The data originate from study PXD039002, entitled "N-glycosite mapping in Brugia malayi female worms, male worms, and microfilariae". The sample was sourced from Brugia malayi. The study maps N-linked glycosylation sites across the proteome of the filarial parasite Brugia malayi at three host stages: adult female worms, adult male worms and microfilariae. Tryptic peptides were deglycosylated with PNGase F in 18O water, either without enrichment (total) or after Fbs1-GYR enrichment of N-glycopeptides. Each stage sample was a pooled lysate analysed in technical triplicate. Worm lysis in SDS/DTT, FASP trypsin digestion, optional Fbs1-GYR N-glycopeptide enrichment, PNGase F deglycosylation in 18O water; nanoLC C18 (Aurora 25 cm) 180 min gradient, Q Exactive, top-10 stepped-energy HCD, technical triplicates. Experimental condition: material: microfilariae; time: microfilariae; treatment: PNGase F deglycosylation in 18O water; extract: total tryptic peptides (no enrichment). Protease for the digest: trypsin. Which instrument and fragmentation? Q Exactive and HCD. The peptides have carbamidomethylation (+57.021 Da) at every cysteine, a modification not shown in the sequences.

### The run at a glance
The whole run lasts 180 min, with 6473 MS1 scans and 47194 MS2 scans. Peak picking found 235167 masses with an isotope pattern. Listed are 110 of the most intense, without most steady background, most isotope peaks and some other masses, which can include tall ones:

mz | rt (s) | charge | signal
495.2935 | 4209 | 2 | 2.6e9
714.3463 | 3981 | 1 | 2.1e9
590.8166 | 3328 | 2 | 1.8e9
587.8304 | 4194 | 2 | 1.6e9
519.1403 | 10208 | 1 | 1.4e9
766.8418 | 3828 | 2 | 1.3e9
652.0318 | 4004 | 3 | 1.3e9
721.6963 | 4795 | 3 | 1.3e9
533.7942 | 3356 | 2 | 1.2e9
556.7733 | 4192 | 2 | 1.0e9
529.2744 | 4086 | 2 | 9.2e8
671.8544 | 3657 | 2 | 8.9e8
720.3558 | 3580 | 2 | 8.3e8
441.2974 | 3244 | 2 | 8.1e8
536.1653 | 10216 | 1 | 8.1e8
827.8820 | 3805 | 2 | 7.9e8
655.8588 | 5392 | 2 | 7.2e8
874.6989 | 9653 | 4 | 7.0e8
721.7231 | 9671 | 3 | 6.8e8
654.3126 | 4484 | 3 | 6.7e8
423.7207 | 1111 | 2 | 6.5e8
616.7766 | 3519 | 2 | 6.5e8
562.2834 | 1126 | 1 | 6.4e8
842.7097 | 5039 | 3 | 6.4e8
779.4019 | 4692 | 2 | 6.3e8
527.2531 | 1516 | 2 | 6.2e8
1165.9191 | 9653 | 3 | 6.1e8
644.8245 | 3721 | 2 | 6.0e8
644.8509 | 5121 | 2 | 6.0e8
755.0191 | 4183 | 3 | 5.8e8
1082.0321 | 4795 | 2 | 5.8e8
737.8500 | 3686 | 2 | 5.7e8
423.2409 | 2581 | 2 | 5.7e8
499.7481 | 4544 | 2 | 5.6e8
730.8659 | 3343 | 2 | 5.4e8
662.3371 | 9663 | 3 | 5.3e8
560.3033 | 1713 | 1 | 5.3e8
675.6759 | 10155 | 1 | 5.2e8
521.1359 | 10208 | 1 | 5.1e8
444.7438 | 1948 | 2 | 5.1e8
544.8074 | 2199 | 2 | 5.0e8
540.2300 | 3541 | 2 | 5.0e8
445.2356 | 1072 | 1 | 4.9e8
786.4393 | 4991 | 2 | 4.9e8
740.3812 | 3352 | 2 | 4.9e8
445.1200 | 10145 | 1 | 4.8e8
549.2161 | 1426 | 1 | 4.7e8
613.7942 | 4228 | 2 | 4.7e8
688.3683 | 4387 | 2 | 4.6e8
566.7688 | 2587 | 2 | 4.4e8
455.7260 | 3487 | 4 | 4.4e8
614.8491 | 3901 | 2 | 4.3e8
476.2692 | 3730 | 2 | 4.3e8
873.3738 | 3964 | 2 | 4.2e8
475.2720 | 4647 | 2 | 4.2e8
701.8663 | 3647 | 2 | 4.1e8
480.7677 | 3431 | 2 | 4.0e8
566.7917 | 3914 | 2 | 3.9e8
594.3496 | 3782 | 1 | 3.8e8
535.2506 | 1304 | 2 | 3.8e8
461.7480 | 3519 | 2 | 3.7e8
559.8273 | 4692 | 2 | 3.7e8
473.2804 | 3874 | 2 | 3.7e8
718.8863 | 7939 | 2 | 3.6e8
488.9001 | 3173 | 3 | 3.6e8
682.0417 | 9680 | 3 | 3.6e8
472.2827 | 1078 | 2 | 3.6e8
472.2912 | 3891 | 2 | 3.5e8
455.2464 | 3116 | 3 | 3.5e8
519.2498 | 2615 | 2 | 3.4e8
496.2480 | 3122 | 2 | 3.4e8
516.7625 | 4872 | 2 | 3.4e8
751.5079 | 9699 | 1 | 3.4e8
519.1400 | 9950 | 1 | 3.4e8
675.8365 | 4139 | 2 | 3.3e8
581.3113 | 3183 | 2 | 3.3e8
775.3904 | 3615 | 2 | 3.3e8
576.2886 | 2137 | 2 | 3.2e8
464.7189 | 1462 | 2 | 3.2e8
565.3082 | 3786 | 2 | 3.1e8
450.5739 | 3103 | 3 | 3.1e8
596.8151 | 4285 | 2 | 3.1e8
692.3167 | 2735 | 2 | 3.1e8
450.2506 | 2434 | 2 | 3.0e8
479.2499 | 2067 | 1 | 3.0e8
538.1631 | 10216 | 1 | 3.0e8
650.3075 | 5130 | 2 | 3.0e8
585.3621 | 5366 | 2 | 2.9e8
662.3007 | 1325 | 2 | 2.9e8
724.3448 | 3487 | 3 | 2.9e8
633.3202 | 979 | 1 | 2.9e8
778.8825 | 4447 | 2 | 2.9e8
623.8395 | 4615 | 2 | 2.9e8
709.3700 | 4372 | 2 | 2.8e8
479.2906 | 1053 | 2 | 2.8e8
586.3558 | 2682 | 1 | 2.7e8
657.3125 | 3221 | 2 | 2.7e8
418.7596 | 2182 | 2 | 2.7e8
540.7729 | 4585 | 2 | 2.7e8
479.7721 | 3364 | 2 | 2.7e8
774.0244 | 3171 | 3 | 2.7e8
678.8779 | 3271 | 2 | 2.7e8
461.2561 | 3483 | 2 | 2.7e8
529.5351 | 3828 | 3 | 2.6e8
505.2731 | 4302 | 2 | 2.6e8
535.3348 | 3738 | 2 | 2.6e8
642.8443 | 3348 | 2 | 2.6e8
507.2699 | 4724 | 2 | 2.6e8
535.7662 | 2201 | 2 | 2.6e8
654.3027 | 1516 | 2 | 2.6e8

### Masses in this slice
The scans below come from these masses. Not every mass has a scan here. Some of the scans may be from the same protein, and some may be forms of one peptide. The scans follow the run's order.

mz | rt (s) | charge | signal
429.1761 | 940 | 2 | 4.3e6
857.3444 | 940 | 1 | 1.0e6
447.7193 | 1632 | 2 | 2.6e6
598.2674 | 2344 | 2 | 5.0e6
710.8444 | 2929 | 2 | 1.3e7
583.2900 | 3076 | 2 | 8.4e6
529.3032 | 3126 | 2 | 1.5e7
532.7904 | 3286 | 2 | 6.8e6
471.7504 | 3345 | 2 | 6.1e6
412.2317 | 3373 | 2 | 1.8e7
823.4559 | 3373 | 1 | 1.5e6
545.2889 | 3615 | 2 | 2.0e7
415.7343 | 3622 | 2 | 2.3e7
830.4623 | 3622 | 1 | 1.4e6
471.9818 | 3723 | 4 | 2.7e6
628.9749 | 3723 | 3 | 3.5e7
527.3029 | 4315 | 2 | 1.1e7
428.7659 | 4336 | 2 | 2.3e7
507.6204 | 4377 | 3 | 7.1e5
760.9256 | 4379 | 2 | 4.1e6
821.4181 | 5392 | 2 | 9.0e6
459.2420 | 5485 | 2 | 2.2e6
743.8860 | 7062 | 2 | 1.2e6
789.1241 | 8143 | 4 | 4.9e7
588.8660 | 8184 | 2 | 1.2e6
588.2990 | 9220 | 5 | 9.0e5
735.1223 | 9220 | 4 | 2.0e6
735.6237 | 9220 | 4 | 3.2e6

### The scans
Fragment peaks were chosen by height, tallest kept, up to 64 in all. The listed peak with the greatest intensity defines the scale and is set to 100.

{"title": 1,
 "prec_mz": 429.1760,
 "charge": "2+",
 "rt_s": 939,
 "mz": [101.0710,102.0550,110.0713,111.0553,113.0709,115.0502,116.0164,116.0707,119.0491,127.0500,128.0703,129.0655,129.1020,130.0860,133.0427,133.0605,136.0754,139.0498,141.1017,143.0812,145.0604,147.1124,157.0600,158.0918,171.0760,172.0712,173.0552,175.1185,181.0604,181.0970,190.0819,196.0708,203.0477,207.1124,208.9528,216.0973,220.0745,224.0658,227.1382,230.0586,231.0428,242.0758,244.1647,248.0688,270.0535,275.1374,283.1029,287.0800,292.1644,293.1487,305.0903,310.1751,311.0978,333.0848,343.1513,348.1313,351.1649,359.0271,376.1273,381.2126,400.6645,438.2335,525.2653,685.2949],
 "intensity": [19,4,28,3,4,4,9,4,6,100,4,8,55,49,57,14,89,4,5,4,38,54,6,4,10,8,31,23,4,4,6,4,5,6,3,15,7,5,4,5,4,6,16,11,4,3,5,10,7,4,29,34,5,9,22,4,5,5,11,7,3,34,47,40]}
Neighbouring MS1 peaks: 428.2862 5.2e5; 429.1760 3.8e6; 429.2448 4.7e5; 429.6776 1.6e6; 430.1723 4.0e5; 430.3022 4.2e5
Candidates:
#1 GDCSGAYK (almost certain)
Fragment annotation: [(101.0710, "internal-GA-CO"), (129.0655, "internal-GA"), (129.1020, "y1-H2O"), (130.0860, "y1-NH3"), (133.0427, "C(cam) immonium"), (136.0754, "Y immonium"), (145.0604, "a2"), (147.1124, "y1"), (173.0552, "b2"), (216.0973, "internal-SGA"), (220.0745, "internal-CS-CO"), (230.0586, "internal-CS-H2O"), (248.0688, "internal-CS"), (292.1644, "y2-H2O"), (293.1487, "y2-NH3"), (305.0903, "a3"), (310.1751, "y2"), (333.0848, "b3"), (343.1513, "y6^2"), (376.1273, "internal-CSGA"), (381.2126, "y3"), (400.6645, "y7^2"), (438.2335, "y4"), (525.2653, "y5"), (685.2949, "y6")]

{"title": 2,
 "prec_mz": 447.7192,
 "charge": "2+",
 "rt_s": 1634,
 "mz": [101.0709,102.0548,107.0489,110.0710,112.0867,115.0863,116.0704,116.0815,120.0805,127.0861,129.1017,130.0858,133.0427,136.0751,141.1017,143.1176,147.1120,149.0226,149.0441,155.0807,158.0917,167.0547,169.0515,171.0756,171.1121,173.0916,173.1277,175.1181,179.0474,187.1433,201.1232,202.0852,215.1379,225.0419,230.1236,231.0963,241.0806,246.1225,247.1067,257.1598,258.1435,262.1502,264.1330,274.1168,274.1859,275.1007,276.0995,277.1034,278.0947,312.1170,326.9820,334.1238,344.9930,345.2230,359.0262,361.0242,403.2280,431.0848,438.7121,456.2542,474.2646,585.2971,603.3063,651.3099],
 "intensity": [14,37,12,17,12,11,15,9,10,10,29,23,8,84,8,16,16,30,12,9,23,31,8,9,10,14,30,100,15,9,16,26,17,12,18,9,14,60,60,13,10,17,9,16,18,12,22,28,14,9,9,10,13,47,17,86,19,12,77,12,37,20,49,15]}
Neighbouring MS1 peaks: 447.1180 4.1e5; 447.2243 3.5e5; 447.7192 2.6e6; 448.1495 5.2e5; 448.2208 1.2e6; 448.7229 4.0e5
Candidates:
#1 QYEEAVR (almost certain)
Fragment annotation: [(101.0709, "a1"), (102.0548, "E immonium"), (112.0867, "R-NH3 immonium"), (136.0751, "Y immonium"), (158.0917, "y1-NH3"), (175.1181, "y1"), (257.1598, "y2-NH3"), (264.1330, "a2"), (274.1168, "b2-H2O"), (274.1859, "y2"), (275.1007, "b2-NH3"), (345.2230, "y3"), (438.7121, "prec-H2O^2"), (456.2542, "y4-H2O"), (474.2646, "y4"), (585.2971, "y5-H2O"), (603.3063, "y5")]

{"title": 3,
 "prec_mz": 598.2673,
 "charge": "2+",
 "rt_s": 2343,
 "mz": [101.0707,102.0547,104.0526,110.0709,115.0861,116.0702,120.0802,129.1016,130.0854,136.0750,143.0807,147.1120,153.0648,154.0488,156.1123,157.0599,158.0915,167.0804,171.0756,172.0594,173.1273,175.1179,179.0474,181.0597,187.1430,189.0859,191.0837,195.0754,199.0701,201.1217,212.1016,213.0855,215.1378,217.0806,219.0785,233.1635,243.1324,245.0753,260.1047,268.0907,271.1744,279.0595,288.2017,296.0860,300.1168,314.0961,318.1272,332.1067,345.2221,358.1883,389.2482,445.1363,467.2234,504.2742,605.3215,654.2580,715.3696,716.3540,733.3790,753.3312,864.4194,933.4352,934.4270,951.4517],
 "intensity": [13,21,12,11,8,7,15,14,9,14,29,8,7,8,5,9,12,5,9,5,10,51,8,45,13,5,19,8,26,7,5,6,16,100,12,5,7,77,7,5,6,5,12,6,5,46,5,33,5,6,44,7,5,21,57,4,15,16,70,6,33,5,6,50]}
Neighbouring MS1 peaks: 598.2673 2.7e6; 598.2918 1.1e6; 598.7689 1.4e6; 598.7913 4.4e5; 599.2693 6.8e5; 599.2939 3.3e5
Candidates:
#1 DESMQTDTLR (almost certain)
Fragment annotation: [(101.0707, "Q immonium"), (102.0547, "E immonium"), (104.0526, "M immonium"), (158.0915, "y1-NH3"), (175.1179, "y1"), (187.1430, "internal-TL-CO"), (191.0837, "internal-SM-CO"), (215.1378, "internal-TL"), (217.0806, "a2"), (219.0785, "internal-SM"), (245.0753, "b2"), (260.1047, "internal-MQ"), (271.1744, "y2-NH3"), (288.2017, "y2"), (300.1168, "internal-TDT-H2O"), (314.0961, "b3-H2O"), (318.1272, "internal-TDT"), (332.1067, "b3"), (358.1883, "y6-H2O^2"), (389.2482, "y3"), (445.1363, "b4-H2O"), (467.2234, "y8-H2O^2"), (504.2742, "y4"), (605.3215, "y5"), (715.3696, "y6-H2O"), (716.3540, "y6-NH3"), (733.3790, "y6"), (864.4194, "y7"), (933.4352, "y8-H2O"), (934.4270, "y8-NH3"), (951.4517, "y8")]

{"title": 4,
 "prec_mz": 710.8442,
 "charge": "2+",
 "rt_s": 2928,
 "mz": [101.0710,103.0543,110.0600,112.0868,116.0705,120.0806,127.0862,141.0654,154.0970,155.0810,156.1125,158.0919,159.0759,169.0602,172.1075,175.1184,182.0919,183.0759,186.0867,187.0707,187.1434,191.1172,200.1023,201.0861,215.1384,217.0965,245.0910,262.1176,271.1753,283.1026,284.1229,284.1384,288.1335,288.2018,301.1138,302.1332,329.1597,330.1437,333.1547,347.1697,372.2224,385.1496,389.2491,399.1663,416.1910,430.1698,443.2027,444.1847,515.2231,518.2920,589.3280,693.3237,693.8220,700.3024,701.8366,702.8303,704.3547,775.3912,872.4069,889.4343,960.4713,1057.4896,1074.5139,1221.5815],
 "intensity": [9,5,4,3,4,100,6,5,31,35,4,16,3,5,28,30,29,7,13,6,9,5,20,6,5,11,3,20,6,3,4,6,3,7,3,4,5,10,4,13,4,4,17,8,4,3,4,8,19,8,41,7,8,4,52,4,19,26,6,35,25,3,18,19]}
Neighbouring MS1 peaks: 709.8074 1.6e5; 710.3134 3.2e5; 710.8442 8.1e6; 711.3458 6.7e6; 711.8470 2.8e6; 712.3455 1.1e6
Candidates:
#1 QAFNANADAETLR (almost certain)
Fragment annotation: [(101.0710, "a1"), (112.0868, "R-NH3 immonium"), (120.0806, "F immonium"), (158.0919, "y1-NH3"), (159.0759, "internal-AD-CO"), (172.1075, "a2"), (175.1184, "y1"), (182.0919, "b2-H2O"), (183.0759, "b2-NH3"), (186.0867, "internal-NA"), (187.0707, "internal-AD"), (187.1434, "internal-TL-CO"), (200.1023, "b2"), (201.0861, "internal-AE"), (215.1384, "internal-TL"), (262.1176, "internal-FN"), (271.1753, "y2-NH3"), (284.1229, "internal-AET-H2O"), (288.2018, "y2"), (301.1138, "internal-NAD"), (302.1332, "internal-AET"), (329.1597, "b3-H2O"), (330.1437, "b3-NH3"), (333.1547, "internal-AFN"), (347.1697, "b3"), (372.2224, "y3-NH3"), (389.2491, "y3"), (443.2027, "b4-H2O"), (444.1847, "b4-NH3"), (515.2231, "b5-NH3"), (518.2920, "y4"), (589.3280, "y5"), (700.3024, "b7-NH3"), (701.8366, "prec-H2O^2"), (704.3547, "y6"), (775.3912, "y7"), (872.4069, "y8-NH3"), (889.4343, "y8"), (960.4713, "y9"), (1057.4896, "y10-NH3"), (1074.5139, "y10"), (1221.5815, "y11")]

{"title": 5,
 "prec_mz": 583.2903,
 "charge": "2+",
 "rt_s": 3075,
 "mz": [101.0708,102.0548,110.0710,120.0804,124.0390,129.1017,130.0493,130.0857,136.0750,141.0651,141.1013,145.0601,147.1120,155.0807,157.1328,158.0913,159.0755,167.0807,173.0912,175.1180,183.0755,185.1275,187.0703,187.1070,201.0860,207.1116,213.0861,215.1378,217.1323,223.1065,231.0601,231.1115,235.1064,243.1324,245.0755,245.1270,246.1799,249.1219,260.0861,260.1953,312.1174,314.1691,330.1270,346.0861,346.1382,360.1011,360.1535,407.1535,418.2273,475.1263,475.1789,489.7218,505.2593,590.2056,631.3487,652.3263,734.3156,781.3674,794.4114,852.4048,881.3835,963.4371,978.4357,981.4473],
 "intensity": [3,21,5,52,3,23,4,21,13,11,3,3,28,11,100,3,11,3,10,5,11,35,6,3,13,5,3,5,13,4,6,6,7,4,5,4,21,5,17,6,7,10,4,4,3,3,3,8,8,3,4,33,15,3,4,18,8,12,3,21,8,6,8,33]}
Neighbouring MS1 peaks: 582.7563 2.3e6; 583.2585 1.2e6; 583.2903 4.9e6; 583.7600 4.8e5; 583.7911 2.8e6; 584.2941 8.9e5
Candidates:
#1 AIEAEFSGDVK (almost certain)
Fragment annotation: [(102.0548, "E immonium"), (120.0804, "F immonium"), (129.1017, "y1-H2O"), (130.0857, "y1-NH3"), (145.0601, "internal-SG"), (147.1120, "y1"), (157.1328, "a2"), (173.0912, "internal-EA-CO"), (183.0755, "internal-EA-H2O"), (185.1275, "b2"), (201.0860, "internal-EA"), (207.1116, "internal-FS-CO"), (215.1378, "internal-IE-CO"), (235.1064, "internal-FS"), (243.1324, "internal-IE"), (246.1799, "y2"), (260.0861, "internal-SGD"), (312.1174, "internal-EAE-H2O"), (314.1691, "b3"), (330.1270, "internal-EAE"), (407.1535, "internal-FSGD"), (418.2273, "y4"), (505.2593, "y5"), (652.3263, "y6"), (781.3674, "y7"), (852.4048, "y8"), (963.4371, "y9-H2O"), (981.4473, "y9")]

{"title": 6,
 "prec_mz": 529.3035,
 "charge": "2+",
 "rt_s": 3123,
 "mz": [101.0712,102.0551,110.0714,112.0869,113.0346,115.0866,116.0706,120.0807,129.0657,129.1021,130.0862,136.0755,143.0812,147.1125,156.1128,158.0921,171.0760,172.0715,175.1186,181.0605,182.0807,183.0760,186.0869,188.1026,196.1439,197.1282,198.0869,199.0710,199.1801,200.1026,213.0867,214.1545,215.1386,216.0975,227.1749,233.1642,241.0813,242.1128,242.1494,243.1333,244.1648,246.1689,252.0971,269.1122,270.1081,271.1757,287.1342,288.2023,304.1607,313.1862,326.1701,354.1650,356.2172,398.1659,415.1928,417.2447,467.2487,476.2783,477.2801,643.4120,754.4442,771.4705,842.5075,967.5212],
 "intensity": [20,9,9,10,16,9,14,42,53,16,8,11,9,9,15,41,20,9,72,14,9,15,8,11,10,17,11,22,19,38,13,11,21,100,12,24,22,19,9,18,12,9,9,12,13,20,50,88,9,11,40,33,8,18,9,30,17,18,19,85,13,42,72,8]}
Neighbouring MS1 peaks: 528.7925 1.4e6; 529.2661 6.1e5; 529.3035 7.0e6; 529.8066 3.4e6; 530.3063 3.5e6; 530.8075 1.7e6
Candidates:
#1 TNAQIIELR (almost certain)
Fragment annotation: [(101.0712, "Q immonium"), (102.0551, "E immonium"), (112.0869, "R-NH3 immonium"), (158.0921, "y1-NH3"), (175.1186, "y1"), (186.0869, "internal-NA"), (188.1026, "a2"), (198.0869, "b2-H2O"), (199.0710, "b2-NH3"), (199.1801, "internal-II-CO"), (200.1026, "internal-AQ"), (214.1545, "internal-QI-CO"), (215.1386, "internal-IE-CO"), (216.0975, "b2"), (227.1749, "internal-II"), (242.1494, "internal-QI"), (243.1333, "internal-IE"), (270.1081, "b3-NH3"), (271.1757, "y2-NH3"), (287.1342, "b3"), (288.2023, "y2"), (313.1862, "internal-AQI"), (356.2172, "internal-IIE"), (398.1659, "b4-NH3"), (415.1928, "b4"), (417.2447, "y3"), (643.4120, "y5"), (754.4442, "y6-NH3"), (771.4705, "y6"), (842.5075, "y7")]

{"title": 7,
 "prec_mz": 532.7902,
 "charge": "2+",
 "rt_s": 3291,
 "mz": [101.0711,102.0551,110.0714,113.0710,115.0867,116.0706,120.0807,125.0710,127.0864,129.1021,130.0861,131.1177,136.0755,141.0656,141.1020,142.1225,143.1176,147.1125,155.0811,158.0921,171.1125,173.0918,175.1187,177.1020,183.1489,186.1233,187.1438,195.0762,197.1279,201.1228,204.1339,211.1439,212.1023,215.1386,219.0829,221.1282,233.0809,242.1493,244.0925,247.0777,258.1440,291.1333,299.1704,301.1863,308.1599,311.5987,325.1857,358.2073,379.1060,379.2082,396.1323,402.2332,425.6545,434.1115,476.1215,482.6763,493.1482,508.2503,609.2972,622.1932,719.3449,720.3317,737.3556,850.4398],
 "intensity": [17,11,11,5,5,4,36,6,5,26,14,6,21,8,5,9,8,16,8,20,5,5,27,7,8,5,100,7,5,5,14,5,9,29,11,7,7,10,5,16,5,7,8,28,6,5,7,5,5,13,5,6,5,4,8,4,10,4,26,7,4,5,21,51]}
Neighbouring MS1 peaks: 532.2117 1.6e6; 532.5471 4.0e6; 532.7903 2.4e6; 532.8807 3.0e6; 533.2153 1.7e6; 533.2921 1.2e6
Candidates:
#1 TILQTEGFR (almost certain)
Fragment annotation: [(101.0711, "Q immonium"), (102.0551, "E immonium"), (120.0807, "F immonium"), (158.0921, "y1-NH3"), (175.1187, "y1"), (187.1438, "a2"), (197.1279, "b2-H2O"), (215.1386, "b2"), (242.1493, "internal-LQ"), (379.2082, "y3"), (508.2503, "y4"), (609.2972, "y5"), (719.3449, "y6-H2O"), (720.3317, "y6-NH3"), (737.3556, "y6"), (850.4398, "y7")]

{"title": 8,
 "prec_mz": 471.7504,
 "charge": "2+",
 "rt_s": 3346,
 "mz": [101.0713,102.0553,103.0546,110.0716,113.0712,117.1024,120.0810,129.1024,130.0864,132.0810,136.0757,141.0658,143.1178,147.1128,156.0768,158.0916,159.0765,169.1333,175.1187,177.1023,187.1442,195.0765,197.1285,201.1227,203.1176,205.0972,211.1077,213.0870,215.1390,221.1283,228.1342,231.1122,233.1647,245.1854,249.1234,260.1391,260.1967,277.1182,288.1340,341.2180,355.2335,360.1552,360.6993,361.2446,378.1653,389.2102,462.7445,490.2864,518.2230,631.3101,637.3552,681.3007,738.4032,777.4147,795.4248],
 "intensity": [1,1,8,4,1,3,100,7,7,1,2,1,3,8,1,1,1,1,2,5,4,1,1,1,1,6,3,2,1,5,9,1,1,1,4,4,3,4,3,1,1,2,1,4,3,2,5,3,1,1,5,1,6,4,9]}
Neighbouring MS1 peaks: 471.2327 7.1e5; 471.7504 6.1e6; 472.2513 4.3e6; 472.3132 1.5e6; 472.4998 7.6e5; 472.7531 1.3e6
Candidates:
#1 FGTFETLK (almost certain)
Fragment annotation: [(102.0553, "E immonium"), (120.0810, "F immonium"), (129.1024, "y1-H2O"), (130.0864, "y1-NH3"), (141.0658, "internal-GT-H2O"), (147.1128, "y1"), (159.0765, "internal-GT"), (177.1023, "a2"), (187.1442, "internal-TL-CO"), (197.1285, "internal-TL-H2O"), (205.0972, "b2"), (215.1390, "internal-TL"), (221.1283, "internal-TF-CO"), (231.1122, "internal-TF-H2O"), (249.1234, "internal-TF"), (260.1967, "y2"), (277.1182, "internal-FE"), (288.1340, "b3-H2O"), (360.1552, "internal-TFE-H2O"), (360.6993, "y6-H2O^2"), (361.2446, "y3"), (378.1653, "internal-TFE"), (389.2102, "y7-H2O^2"), (462.7445, "prec-H2O^2"), (490.2864, "y4"), (637.3552, "y5"), (738.4032, "y6"), (777.4147, "y7-H2O"), (795.4248, "y7")]

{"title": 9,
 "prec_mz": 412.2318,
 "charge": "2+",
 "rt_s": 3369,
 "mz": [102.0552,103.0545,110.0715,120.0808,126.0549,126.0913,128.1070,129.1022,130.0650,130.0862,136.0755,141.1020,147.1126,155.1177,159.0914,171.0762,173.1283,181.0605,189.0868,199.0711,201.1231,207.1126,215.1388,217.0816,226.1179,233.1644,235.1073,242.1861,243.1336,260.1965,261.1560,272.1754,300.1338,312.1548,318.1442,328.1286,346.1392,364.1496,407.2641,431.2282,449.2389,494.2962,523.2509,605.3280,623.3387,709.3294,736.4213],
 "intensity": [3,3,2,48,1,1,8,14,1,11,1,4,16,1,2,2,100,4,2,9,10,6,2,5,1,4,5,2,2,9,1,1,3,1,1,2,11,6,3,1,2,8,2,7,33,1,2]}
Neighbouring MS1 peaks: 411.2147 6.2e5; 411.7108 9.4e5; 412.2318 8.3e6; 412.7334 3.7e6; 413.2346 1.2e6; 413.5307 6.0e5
Candidates:
#1 SLESFIK (almost certain)
Fragment annotation: [(102.0552, "E immonium"), (120.0808, "F immonium"), (129.1022, "y1-H2O"), (130.0862, "y1-NH3"), (147.1126, "y1"), (173.1283, "a2"), (189.0868, "internal-ES-CO"), (199.0711, "internal-ES-H2O"), (201.1231, "b2"), (207.1126, "internal-SF-CO"), (215.1388, "internal-LE-CO"), (217.0816, "internal-ES"), (235.1073, "internal-SF"), (242.1861, "y2-H2O"), (243.1336, "internal-LE"), (260.1965, "y2"), (312.1548, "b3-H2O"), (346.1392, "internal-ESF-H2O"), (364.1496, "internal-ESF"), (407.2641, "y3"), (494.2962, "y4"), (605.3280, "y5-H2O"), (623.3387, "y5"), (736.4213, "y6")]

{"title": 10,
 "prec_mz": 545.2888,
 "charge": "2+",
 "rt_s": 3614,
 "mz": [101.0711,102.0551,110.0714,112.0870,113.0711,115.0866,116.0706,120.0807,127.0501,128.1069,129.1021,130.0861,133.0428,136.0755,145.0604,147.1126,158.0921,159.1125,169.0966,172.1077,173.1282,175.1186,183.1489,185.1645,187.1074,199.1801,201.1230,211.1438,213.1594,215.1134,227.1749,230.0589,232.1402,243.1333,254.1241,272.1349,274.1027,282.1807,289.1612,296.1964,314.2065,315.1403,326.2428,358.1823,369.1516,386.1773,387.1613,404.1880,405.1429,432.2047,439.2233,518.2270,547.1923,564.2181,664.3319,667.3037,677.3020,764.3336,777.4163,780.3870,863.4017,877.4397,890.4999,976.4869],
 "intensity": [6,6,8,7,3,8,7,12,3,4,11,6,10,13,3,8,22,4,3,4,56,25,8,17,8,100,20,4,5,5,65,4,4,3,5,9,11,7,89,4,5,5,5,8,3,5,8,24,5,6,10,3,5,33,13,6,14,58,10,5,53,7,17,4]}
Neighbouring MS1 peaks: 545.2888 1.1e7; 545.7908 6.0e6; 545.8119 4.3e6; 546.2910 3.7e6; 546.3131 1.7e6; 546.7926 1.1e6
Candidates:
#1 LLVSLCN(deam)GGR (almost certain)
Fragment annotation: [(112.0870, "R-NH3 immonium"), (133.0428, "C(cam) immonium"), (158.0921, "y1-NH3"), (159.1125, "internal-VS-CO"), (169.0966, "internal-VS-H2O"), (173.1282, "internal-SL-CO"), (175.1186, "y1"), (185.1645, "internal-LV-CO"), (187.1074, "internal-VS"), (199.1801, "a2"), (201.1230, "internal-SL"), (213.1594, "internal-LV"), (215.1134, "y2-NH3"), (227.1749, "b2"), (232.1402, "y2"), (272.1349, "y3-NH3"), (274.1027, "y5-NH3^2"), (289.1612, "y3"), (326.2428, "b3"), (386.1773, "y4-H2O"), (387.1613, "y4-NH3"), (404.1880, "y4"), (432.2047, "y8^2"), (547.1923, "y5-NH3"), (564.2181, "y5"), (677.3020, "y6"), (764.3336, "y7"), (863.4017, "y8"), (976.4869, "y9")]

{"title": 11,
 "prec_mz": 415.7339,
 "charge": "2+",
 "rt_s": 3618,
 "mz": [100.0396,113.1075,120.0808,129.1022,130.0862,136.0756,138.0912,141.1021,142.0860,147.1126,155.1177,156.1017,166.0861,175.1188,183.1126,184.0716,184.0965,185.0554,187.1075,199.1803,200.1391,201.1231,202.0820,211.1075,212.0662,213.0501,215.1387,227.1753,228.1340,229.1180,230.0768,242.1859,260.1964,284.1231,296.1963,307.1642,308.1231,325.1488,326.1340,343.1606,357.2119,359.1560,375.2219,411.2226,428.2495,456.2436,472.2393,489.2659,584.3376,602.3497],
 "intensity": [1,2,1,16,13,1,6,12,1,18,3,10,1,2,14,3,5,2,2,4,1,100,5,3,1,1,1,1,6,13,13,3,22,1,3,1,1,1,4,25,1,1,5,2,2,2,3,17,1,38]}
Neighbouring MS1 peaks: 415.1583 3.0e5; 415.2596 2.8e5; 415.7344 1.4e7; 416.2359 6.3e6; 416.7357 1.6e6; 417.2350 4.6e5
Candidates:
#1 DLINDLK (almost certain)
Fragment annotation: [(129.1022, "y1-H2O"), (130.0862, "y1-NH3"), (147.1126, "y1"), (199.1803, "internal-LI-CO"), (200.1391, "internal-IN-CO"), (201.1231, "a2"), (202.0820, "internal-ND-CO"), (211.1075, "b2-H2O"), (227.1753, "internal-LI"), (228.1340, "internal-IN"), (229.1180, "b2"), (230.0768, "internal-ND"), (242.1859, "y2-H2O"), (260.1964, "y2"), (343.1606, "internal-IND"), (357.2119, "y3-H2O"), (375.2219, "y3"), (428.2495, "a4"), (456.2436, "b4"), (472.2393, "y4-NH3"), (489.2659, "y4"), (584.3376, "y5-H2O"), (602.3497, "y5")]

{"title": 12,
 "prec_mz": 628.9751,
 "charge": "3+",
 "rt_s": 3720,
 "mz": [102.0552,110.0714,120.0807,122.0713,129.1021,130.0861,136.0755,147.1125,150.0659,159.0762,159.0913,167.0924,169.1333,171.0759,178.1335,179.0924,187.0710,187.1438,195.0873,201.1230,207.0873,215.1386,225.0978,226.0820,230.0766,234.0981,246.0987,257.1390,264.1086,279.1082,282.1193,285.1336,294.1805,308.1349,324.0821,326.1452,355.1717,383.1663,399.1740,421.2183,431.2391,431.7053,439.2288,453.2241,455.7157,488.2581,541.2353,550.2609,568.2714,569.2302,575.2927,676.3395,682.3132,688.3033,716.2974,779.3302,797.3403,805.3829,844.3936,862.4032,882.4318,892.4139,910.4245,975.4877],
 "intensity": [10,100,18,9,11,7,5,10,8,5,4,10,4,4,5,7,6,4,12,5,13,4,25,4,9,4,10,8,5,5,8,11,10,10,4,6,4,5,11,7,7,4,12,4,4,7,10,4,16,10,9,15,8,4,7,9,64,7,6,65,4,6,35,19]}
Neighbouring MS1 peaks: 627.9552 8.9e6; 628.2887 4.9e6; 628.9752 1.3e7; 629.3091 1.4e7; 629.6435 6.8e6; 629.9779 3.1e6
Candidates:
#1 HSTLENDLIGETSGHFK (almost certain)
Fragment annotation: [(102.0552, "E immonium"), (110.0714, "H immonium"), (120.0807, "F immonium"), (129.1021, "y1-H2O"), (130.0861, "y1-NH3"), (147.1125, "y1"), (159.0762, "internal-GE-CO"), (167.0924, "internal-GH-CO"), (187.0710, "internal-GE"), (187.1438, "internal-TL-CO"), (195.0873, "internal-GH"), (207.0873, "b2-H2O"), (215.1386, "internal-TL"), (225.0978, "b2"), (230.0766, "internal-ND"), (257.1390, "internal-HF-CO"), (264.1086, "internal-SGH-H2O"), (282.1193, "internal-SGH"), (285.1336, "internal-HF"), (294.1805, "y2"), (308.1349, "b3-H2O"), (326.1452, "b3"), (383.1663, "internal-TSGH"), (399.1740, "b7^2"), (421.2183, "b4-H2O"), (431.2391, "y3"), (431.7053, "y8^2"), (439.2288, "b4"), (455.7157, "b8^2"), (488.2581, "y4"), (550.2609, "b5-H2O"), (568.2714, "b5"), (575.2927, "y5"), (676.3395, "y6"), (682.3132, "b6"), (779.3302, "b7-H2O"), (797.3403, "b7"), (805.3829, "y7"), (844.3936, "y8-H2O"), (862.4032, "y8"), (882.4318, "a8"), (892.4139, "b8-H2O"), (910.4245, "b8"), (975.4877, "y9")]

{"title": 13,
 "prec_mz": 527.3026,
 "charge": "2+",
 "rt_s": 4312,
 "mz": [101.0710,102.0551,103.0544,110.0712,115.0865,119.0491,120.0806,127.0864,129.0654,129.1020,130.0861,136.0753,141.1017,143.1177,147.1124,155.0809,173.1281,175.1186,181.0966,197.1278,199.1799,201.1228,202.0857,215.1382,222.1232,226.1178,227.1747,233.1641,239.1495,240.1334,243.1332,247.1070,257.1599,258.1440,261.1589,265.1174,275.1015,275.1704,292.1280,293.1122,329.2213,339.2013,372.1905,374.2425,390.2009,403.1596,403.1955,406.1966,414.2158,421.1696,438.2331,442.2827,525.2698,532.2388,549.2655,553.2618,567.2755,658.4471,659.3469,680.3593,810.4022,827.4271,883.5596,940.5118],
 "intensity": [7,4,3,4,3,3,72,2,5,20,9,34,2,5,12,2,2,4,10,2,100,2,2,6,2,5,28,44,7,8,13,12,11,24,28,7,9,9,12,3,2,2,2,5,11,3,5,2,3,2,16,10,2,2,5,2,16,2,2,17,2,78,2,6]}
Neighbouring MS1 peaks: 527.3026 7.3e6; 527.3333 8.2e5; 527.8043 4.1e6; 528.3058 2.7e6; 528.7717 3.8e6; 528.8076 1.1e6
Candidates:
#1 LIFLEYQK (almost certain)
Fragment annotation: [(101.0710, "Q immonium"), (102.0551, "E immonium"), (120.0806, "F immonium"), (129.1020, "y1-H2O"), (130.0861, "y1-NH3"), (136.0753, "Y immonium"), (147.1124, "y1"), (199.1799, "a2"), (215.1382, "internal-LE-CO"), (227.1747, "b2"), (233.1641, "internal-IF-CO"), (243.1332, "internal-LE"), (257.1599, "y2-H2O"), (258.1440, "y2-NH3"), (261.1589, "internal-IF"), (265.1174, "internal-EY-CO"), (275.1015, "internal-EY-H2O"), (275.1704, "y2"), (292.1280, "internal-YQ"), (293.1122, "internal-EY"), (372.1905, "internal-FLE-H2O"), (374.2425, "b3"), (390.2009, "internal-FLE"), (403.1596, "internal-EYQ-H2O"), (406.1966, "internal-LEY"), (414.2158, "y6^2"), (421.1696, "internal-EYQ"), (438.2331, "y3"), (549.2655, "y4-H2O"), (553.2618, "internal-FLEY"), (567.2755, "y4"), (680.3593, "y5"), (810.4022, "y6-NH3"), (827.4271, "y6"), (940.5118, "y7")]

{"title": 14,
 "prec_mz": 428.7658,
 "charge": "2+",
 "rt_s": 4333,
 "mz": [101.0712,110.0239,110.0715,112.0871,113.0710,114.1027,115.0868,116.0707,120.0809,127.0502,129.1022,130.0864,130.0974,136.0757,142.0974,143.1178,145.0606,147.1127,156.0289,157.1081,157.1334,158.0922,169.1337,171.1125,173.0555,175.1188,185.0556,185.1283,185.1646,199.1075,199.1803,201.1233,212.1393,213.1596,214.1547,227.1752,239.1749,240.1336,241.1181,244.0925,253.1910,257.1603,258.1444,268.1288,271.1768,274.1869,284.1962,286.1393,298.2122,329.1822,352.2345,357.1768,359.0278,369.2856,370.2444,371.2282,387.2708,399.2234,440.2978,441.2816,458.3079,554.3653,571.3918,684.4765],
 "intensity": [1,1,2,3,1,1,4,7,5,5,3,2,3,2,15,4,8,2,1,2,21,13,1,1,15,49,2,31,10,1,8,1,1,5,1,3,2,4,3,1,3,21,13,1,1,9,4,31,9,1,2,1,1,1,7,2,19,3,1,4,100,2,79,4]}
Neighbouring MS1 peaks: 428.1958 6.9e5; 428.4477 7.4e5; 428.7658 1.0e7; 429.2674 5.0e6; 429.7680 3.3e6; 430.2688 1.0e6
Candidates:
#1 DGLIALVR (almost certain)
Fragment annotation: [(112.0871, "R-NH3 immonium"), (143.1178, "internal-GL-CO"), (145.0606, "a2"), (157.1081, "y1-H2O"), (157.1334, "internal-IA-CO"), (158.0922, "y1-NH3"), (171.1125, "internal-GL"), (173.0555, "b2"), (175.1188, "y1"), (185.1283, "internal-IA"), (185.1646, "internal-LV-CO"), (199.1803, "internal-LI-CO"), (213.1596, "internal-LV"), (227.1752, "internal-LI"), (257.1603, "y2-NH3"), (258.1444, "a3"), (268.1288, "b3-H2O"), (274.1869, "y2"), (284.1962, "internal-GLI"), (286.1393, "b3"), (298.2122, "internal-LIA"), (370.2444, "y3-NH3"), (371.2282, "a4"), (387.2708, "y3"), (399.2234, "b4"), (440.2978, "y4-H2O"), (441.2816, "y4-NH3"), (458.3079, "y4"), (554.3653, "y5-NH3"), (571.3918, "y5"), (684.4765, "y6")]

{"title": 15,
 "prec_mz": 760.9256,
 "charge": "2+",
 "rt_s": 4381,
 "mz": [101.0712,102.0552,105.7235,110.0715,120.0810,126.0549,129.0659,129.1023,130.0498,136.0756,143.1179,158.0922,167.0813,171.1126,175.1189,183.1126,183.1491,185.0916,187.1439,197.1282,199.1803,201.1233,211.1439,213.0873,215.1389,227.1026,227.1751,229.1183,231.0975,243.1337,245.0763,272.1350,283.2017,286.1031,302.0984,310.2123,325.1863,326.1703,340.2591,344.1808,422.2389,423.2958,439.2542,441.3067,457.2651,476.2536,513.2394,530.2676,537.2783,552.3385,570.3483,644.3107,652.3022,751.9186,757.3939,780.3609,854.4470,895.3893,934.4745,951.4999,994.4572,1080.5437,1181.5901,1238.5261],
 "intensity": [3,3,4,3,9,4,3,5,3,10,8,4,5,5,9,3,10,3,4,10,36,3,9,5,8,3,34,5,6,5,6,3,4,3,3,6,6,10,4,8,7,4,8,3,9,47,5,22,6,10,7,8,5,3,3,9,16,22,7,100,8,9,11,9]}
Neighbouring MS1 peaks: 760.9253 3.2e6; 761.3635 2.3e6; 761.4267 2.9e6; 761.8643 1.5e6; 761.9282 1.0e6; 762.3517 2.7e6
Candidates:
#1 LLLTEPPLNPSGNR (almost certain)
Fragment annotation: [(102.0552, "E immonium"), (158.0922, "y1-NH3"), (167.0813, "internal-PS-H2O"), (175.1189, "y1"), (183.1491, "internal-PL-CO"), (185.0916, "internal-PS"), (187.1439, "internal-LT-CO"), (197.1282, "internal-LT-H2O"), (199.1803, "a2"), (211.1439, "internal-PL"), (213.0873, "internal-TE-H2O"), (215.1389, "internal-LT"), (227.1026, "internal-EP"), (227.1751, "b2"), (231.0975, "internal-TE"), (272.1350, "y2-NH3"), (325.1863, "internal-PLN"), (326.1703, "internal-LTE-H2O"), (340.2591, "b3"), (344.1808, "internal-LTE"), (422.2389, "internal-PPLN"), (423.2958, "b4-H2O"), (441.3067, "b4"), (457.2651, "internal-LLTE"), (476.2536, "y9^2"), (513.2394, "y5-NH3"), (530.2676, "y5"), (552.3385, "b5-H2O"), (570.3483, "b5"), (644.3107, "y6"), (751.9186, "prec-H2O^2"), (757.3939, "y7"), (854.4470, "y8"), (934.4745, "y9-NH3"), (951.4999, "y9"), (1080.5437, "y10"), (1181.5901, "y11")]

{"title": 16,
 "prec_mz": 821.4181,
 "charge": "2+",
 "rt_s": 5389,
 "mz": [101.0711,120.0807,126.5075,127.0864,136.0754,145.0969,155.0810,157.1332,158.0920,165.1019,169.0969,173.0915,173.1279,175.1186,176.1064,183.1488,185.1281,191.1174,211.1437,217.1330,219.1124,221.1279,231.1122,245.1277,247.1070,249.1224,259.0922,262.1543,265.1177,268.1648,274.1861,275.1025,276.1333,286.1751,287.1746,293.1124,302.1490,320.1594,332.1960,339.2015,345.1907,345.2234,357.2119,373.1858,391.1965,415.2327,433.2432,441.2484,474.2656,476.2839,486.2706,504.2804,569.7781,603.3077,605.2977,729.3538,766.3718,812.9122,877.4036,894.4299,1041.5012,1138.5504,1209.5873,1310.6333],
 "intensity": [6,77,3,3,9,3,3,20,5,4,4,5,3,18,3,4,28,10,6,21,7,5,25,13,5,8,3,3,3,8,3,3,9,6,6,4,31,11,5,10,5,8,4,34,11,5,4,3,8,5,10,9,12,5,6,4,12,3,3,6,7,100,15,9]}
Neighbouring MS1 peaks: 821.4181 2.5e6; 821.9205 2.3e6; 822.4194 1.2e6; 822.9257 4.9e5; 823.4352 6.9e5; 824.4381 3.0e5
Relative to scan 2, this peptide measures about 747.40 Da heavier. Shared peaks include that scan's y1, y2, y3, y4 and y5.
Candidates:
#1 IAFTAPFQYEEAVR (almost certain)
Fragment annotation: [(101.0711, "Q immonium"), (120.0807, "F immonium"), (136.0754, "Y immonium"), (145.0969, "internal-TA-CO"), (155.0810, "internal-TA-H2O"), (157.1332, "a2"), (158.0920, "y1-NH3"), (169.0969, "internal-AP"), (173.0915, "internal-TA"), (175.1186, "y1"), (185.1281, "b2"), (191.1174, "internal-AF-CO"), (217.1330, "internal-PF-CO"), (219.1124, "internal-AF"), (221.1279, "internal-FT-CO"), (231.1122, "internal-FT-H2O"), (245.1277, "internal-PF"), (249.1224, "internal-FT"), (259.0922, "internal-EE"), (265.1177, "internal-YE-CO"), (274.1861, "y2"), (275.1025, "internal-YE-H2O"), (276.1333, "internal-FQ"), (293.1124, "internal-YE"), (302.1490, "internal-AFT-H2O"), (320.1594, "internal-AFT"), (332.1960, "b3"), (345.2234, "y3"), (373.1858, "internal-PFQ"), (391.1965, "internal-AFTA"), (415.2327, "b4-H2O"), (433.2432, "b4"), (474.2656, "y4"), (476.2839, "a5"), (486.2706, "b5-H2O"), (504.2804, "b5"), (569.7781, "y9^2"), (603.3077, "y5"), (605.2977, "y10^2"), (729.3538, "y12^2"), (766.3718, "y6"), (877.4036, "y7-NH3"), (894.4299, "y7"), (1041.5012, "y8"), (1138.5504, "y9"), (1209.5873, "y10"), (1310.6333, "y11")]

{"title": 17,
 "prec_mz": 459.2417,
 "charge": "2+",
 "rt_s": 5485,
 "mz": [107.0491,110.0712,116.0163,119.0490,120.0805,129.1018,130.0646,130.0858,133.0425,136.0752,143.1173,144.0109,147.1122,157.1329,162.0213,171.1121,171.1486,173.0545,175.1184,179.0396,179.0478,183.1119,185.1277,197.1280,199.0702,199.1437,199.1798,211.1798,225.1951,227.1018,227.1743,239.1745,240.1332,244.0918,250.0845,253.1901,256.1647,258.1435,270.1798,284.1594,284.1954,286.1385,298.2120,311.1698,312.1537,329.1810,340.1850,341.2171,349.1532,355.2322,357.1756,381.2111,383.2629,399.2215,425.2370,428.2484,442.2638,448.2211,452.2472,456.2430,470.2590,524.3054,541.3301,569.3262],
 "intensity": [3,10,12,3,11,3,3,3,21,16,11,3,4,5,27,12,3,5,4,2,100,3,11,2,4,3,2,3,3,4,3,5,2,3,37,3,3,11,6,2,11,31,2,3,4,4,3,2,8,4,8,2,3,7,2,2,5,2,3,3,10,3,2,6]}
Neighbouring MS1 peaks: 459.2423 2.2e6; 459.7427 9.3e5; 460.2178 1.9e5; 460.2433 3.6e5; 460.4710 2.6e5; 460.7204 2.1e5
Candidates:
#1 DGLLAVVAC (almost certain)
Fragment annotation: [(133.0425, "C(cam) immonium"), (143.1173, "internal-GL-CO"), (157.1329, "internal-LA-CO"), (171.1121, "internal-GL"), (171.1486, "internal-VV-CO"), (173.0545, "b2"), (179.0478, "y1"), (185.1277, "internal-LA"), (199.1437, "internal-VV"), (199.1798, "internal-LL-CO"), (227.1743, "internal-LL"), (250.0845, "y2"), (258.1435, "a3"), (270.1798, "internal-AVV"), (284.1954, "internal-GLL"), (286.1385, "b3"), (298.2120, "internal-LLA"), (341.2171, "internal-AVVA"), (349.1532, "y3"), (355.2322, "internal-GLLA"), (381.2111, "b4-H2O"), (383.2629, "internal-LAVV"), (399.2215, "b4"), (442.2638, "a5"), (448.2211, "y4"), (452.2472, "b5-H2O"), (470.2590, "b5"), (541.3301, "a6"), (569.3262, "b6")]

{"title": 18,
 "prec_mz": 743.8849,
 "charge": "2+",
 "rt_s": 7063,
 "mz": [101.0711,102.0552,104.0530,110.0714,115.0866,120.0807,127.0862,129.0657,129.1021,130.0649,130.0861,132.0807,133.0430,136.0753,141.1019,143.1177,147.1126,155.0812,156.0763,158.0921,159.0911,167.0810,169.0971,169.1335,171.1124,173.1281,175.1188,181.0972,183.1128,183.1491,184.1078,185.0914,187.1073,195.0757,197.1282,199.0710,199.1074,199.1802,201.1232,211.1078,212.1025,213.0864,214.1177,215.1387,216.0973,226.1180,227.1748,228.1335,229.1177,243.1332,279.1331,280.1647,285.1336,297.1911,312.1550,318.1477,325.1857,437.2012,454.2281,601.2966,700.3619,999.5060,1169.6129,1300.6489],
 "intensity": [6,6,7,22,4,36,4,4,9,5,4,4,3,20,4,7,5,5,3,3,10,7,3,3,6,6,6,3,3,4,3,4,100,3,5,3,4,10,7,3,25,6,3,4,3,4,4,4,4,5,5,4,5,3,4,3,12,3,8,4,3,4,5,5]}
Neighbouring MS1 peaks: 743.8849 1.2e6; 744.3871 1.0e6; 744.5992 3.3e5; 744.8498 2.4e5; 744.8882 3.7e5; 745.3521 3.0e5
Candidates: none found

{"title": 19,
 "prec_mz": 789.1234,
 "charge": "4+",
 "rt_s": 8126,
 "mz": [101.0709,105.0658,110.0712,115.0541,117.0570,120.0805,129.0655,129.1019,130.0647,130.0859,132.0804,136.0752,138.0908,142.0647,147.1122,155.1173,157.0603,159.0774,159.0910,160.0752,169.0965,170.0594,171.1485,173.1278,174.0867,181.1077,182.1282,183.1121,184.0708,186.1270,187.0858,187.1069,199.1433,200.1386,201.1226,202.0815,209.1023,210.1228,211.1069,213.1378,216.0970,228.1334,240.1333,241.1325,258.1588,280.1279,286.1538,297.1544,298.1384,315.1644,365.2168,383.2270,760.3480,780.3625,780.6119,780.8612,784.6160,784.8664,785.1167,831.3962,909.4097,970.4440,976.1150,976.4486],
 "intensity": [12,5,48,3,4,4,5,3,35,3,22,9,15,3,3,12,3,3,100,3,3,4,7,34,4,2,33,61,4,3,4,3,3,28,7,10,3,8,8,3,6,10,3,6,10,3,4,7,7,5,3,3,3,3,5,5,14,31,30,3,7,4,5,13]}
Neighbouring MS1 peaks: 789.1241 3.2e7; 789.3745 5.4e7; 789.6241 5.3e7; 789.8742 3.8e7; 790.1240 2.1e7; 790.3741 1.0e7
Candidates: no confident match

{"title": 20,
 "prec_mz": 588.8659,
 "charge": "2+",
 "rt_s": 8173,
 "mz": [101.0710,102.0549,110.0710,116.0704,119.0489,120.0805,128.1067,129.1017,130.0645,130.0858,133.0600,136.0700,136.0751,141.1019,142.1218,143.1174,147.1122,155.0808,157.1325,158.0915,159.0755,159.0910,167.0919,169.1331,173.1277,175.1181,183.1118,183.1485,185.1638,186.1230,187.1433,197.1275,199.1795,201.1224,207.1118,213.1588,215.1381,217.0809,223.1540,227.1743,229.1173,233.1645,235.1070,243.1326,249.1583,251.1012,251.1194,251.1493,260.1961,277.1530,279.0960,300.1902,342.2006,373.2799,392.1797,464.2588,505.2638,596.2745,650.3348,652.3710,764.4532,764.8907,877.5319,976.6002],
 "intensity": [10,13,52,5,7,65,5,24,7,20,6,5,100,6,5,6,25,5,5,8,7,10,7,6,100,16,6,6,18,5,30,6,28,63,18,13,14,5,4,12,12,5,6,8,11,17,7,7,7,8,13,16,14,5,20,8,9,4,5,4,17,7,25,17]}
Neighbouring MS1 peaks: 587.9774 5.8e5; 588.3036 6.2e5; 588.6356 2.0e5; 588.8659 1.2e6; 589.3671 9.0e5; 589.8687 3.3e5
Candidates:
#1 SLVLLDYLIK (almost certain)
Fragment annotation: [(129.1017, "y1-H2O"), (130.0858, "y1-NH3"), (136.0751, "Y immonium"), (147.1122, "y1"), (173.1277, "a2"), (183.1118, "b2-H2O"), (185.1638, "internal-LV-CO"), (199.1795, "internal-LL-CO"), (201.1224, "b2"), (213.1588, "internal-LV"), (227.1743, "internal-LL"), (229.1173, "internal-LD"), (249.1583, "internal-YL-CO"), (251.1012, "internal-DY-CO"), (260.1961, "y2"), (277.1530, "internal-YL"), (279.0960, "internal-DY"), (300.1902, "b3"), (342.2006, "internal-LLD"), (373.2799, "y3"), (392.1797, "internal-LDY"), (505.2638, "internal-LLDY"), (764.4532, "y6"), (877.5319, "y7"), (976.6002, "y8")]

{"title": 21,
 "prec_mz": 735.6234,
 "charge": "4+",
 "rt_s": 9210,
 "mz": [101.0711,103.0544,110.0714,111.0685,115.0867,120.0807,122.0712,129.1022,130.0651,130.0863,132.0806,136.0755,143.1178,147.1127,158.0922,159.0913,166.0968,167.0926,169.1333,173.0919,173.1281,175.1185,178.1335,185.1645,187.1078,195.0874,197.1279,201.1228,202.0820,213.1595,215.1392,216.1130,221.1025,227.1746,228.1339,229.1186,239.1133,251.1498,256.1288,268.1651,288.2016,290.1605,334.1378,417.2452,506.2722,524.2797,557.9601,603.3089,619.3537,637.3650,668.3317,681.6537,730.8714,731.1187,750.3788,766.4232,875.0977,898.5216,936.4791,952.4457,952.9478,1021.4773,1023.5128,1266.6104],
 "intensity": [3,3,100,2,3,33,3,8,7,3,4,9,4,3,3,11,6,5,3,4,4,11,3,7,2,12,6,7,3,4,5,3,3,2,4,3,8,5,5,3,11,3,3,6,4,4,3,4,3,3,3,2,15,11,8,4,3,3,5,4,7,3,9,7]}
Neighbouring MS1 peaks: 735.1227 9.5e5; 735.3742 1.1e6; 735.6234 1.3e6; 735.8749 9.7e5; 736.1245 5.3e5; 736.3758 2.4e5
Candidates:
#1 HTATIIFLHGLGDTGHGWSSVFADEIR selected as M+2 (highly likely)
Fragment annotation: [(110.0714, "H immonium"), (120.0807, "F immonium"), (158.0922, "y1-NH3"), (159.0913, "W immonium"), (167.0926, "internal-HG-CO"), (173.0919, "internal-TA"), (175.1185, "y1"), (187.1078, "internal-SV"), (195.0874, "internal-HG"), (197.1279, "internal-TI-H2O"), (215.1392, "internal-TI"), (221.1025, "b2-H2O"), (227.1746, "internal-II"), (228.1339, "internal-GLG"), (239.1133, "b2"), (251.1498, "internal-LH"), (288.2016, "y2"), (334.1378, "internal-FAD"), (417.2452, "y3"), (506.2722, "b5-H2O"), (524.2797, "b5"), (557.9601, "b16^3"), (603.3089, "y5"), (619.3537, "b6-H2O"), (637.3650, "b6"), (730.8714, "prec-NH3^4"), (731.1187, "prec-NH3^4 isotope"), (750.3788, "y6"), (766.4232, "b7-H2O"), (936.4791, "y8"), (952.4457, "y18^2"), (952.9478, "y18^2 isotope"), (1023.5128, "y9"), (1266.6104, "y11")]

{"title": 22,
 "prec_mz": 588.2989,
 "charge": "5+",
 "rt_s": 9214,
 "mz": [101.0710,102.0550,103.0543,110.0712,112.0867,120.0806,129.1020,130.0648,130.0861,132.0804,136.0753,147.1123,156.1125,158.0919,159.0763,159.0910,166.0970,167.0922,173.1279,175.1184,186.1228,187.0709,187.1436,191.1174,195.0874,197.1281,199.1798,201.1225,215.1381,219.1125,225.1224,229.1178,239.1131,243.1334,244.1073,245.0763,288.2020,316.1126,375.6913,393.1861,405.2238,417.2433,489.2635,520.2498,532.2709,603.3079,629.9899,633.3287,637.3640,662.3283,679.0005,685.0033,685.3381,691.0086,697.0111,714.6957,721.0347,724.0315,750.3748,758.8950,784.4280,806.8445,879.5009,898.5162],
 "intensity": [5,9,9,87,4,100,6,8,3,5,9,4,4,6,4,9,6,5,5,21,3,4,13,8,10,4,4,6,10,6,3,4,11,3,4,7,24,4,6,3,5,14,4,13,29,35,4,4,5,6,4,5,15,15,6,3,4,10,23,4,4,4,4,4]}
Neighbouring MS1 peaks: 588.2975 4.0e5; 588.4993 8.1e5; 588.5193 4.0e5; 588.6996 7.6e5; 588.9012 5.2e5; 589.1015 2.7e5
Candidates:
#1 HTATIIFLHGLGDTGHGWSSVFADEIR (highly likely)
Fragment annotation: [(102.0550, "E immonium"), (110.0712, "H immonium"), (112.0867, "R-NH3 immonium"), (120.0806, "F immonium"), (158.0919, "y1-NH3"), (159.0763, "internal-TG"), (159.0910, "W immonium"), (167.0922, "internal-HG-CO"), (175.1184, "y1"), (187.0709, "internal-AD"), (187.1436, "internal-TI-CO"), (191.1174, "internal-FA-CO"), (195.0874, "internal-HG"), (197.1281, "internal-TI-H2O"), (215.1381, "internal-TI"), (219.1125, "internal-FA"), (225.1224, "internal-EI-H2O"), (239.1131, "b2"), (243.1334, "internal-EI"), (244.1073, "internal-GW"), (245.0763, "internal-DE"), (288.2020, "y2"), (316.1126, "internal-ADE"), (375.6913, "y6^2"), (393.1861, "b4-H2O"), (417.2433, "y3"), (532.2709, "y4"), (603.3079, "y5"), (637.3640, "b6"), (697.0111, "b20^3"), (750.3748, "y6"), (758.8950, "b15-H2O^2"), (784.4280, "b7"), (879.5009, "b8-H2O")]

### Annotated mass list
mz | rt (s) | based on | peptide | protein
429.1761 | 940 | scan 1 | GDCSGAYK | Bma-nex-2
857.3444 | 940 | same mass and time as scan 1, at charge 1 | GDCSGAYK | Bma-nex-2
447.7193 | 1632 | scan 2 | QYEEAVR | bma-elo-6
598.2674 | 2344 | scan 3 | DESMQTDTLR | Bma-nex-2
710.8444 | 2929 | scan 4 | QAFNANADAETLR | Bma-nex-2
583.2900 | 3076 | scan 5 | AIEAEFSGDVK | Bma-nex-2
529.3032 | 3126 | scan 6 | TNAQIIELR | Bma-nex-2
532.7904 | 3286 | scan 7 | TILQTEGFR | Citrate transport protein (A0A0I9N888)
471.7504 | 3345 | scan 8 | FGTFETLK | Citrate transport protein (A0A0I9N888)
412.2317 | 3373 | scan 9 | SLESFIK | Bma-nex-2
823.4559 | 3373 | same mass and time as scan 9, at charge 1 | SLESFIK | Bma-nex-2
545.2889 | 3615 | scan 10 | LLVSLCN(deam)GGR | Bma-nex-2
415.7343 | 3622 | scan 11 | DLINDLK | Bma-nex-2
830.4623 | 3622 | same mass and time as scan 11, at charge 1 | DLINDLK | Bma-nex-2
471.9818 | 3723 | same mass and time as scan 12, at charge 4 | HSTLENDLIGETSGHFK | Bma-nex-2
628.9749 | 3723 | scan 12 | HSTLENDLIGETSGHFK | Bma-nex-2
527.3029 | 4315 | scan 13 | LIFLEYQK | Bma-nex-2
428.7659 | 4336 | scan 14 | DGLIALVR | Bma-nex-2
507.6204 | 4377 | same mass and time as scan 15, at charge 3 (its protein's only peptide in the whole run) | LLLTEPPLNPSGNR | bma-arx-2 (rests on one peptide)
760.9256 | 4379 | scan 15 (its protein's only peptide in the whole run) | LLLTEPPLNPSGNR | bma-arx-2 (rests on one peptide)
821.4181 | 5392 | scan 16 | IAFTAPFQYEEAVR | bma-elo-6
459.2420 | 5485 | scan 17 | DGLLAVVAC | Bma-nex-2
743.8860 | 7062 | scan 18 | unassigned | -
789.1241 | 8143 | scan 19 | unassigned | -
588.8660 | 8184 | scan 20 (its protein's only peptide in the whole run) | SLVLLDYLIK | Bma-epn-1 (rests on one peptide)
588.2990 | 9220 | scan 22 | HTATIIFLHGLGDTGHGWSSVFADEIR | Bma-ath-1
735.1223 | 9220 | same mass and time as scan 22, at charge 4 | HTATIIFLHGLGDTGHGWSSVFADEIR | Bma-ath-1
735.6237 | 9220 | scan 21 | HTATIIFLHGLGDTGHGWSSVFADEIR selected as M+2 | Bma-ath-1

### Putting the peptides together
- Scans 1, 3, 4, 5, 6, 9, 10, 11, 12, 13, 14 and 17: 12 peptides of Annexin (Bma-nex-2, A0A4E9FUF6). These scans cover residues 247-259, 298-304, 352-360, 368-384, 386-405, 442-449, 458-477 and 529-551 of its 553 residues.
- Scans 2 and 16: 2 peptides of Elongation of very long chain fatty acids protein (bma-elo-6, A0A0K0JCS9). These scans cover residues 7-20 of its 269 residues.
- Scans 7 and 8: 2 peptides of Citrate transport protein (Bm13760, A0A0I9N888). These scans cover residues 111-118 and 179-187 of its 319 residues.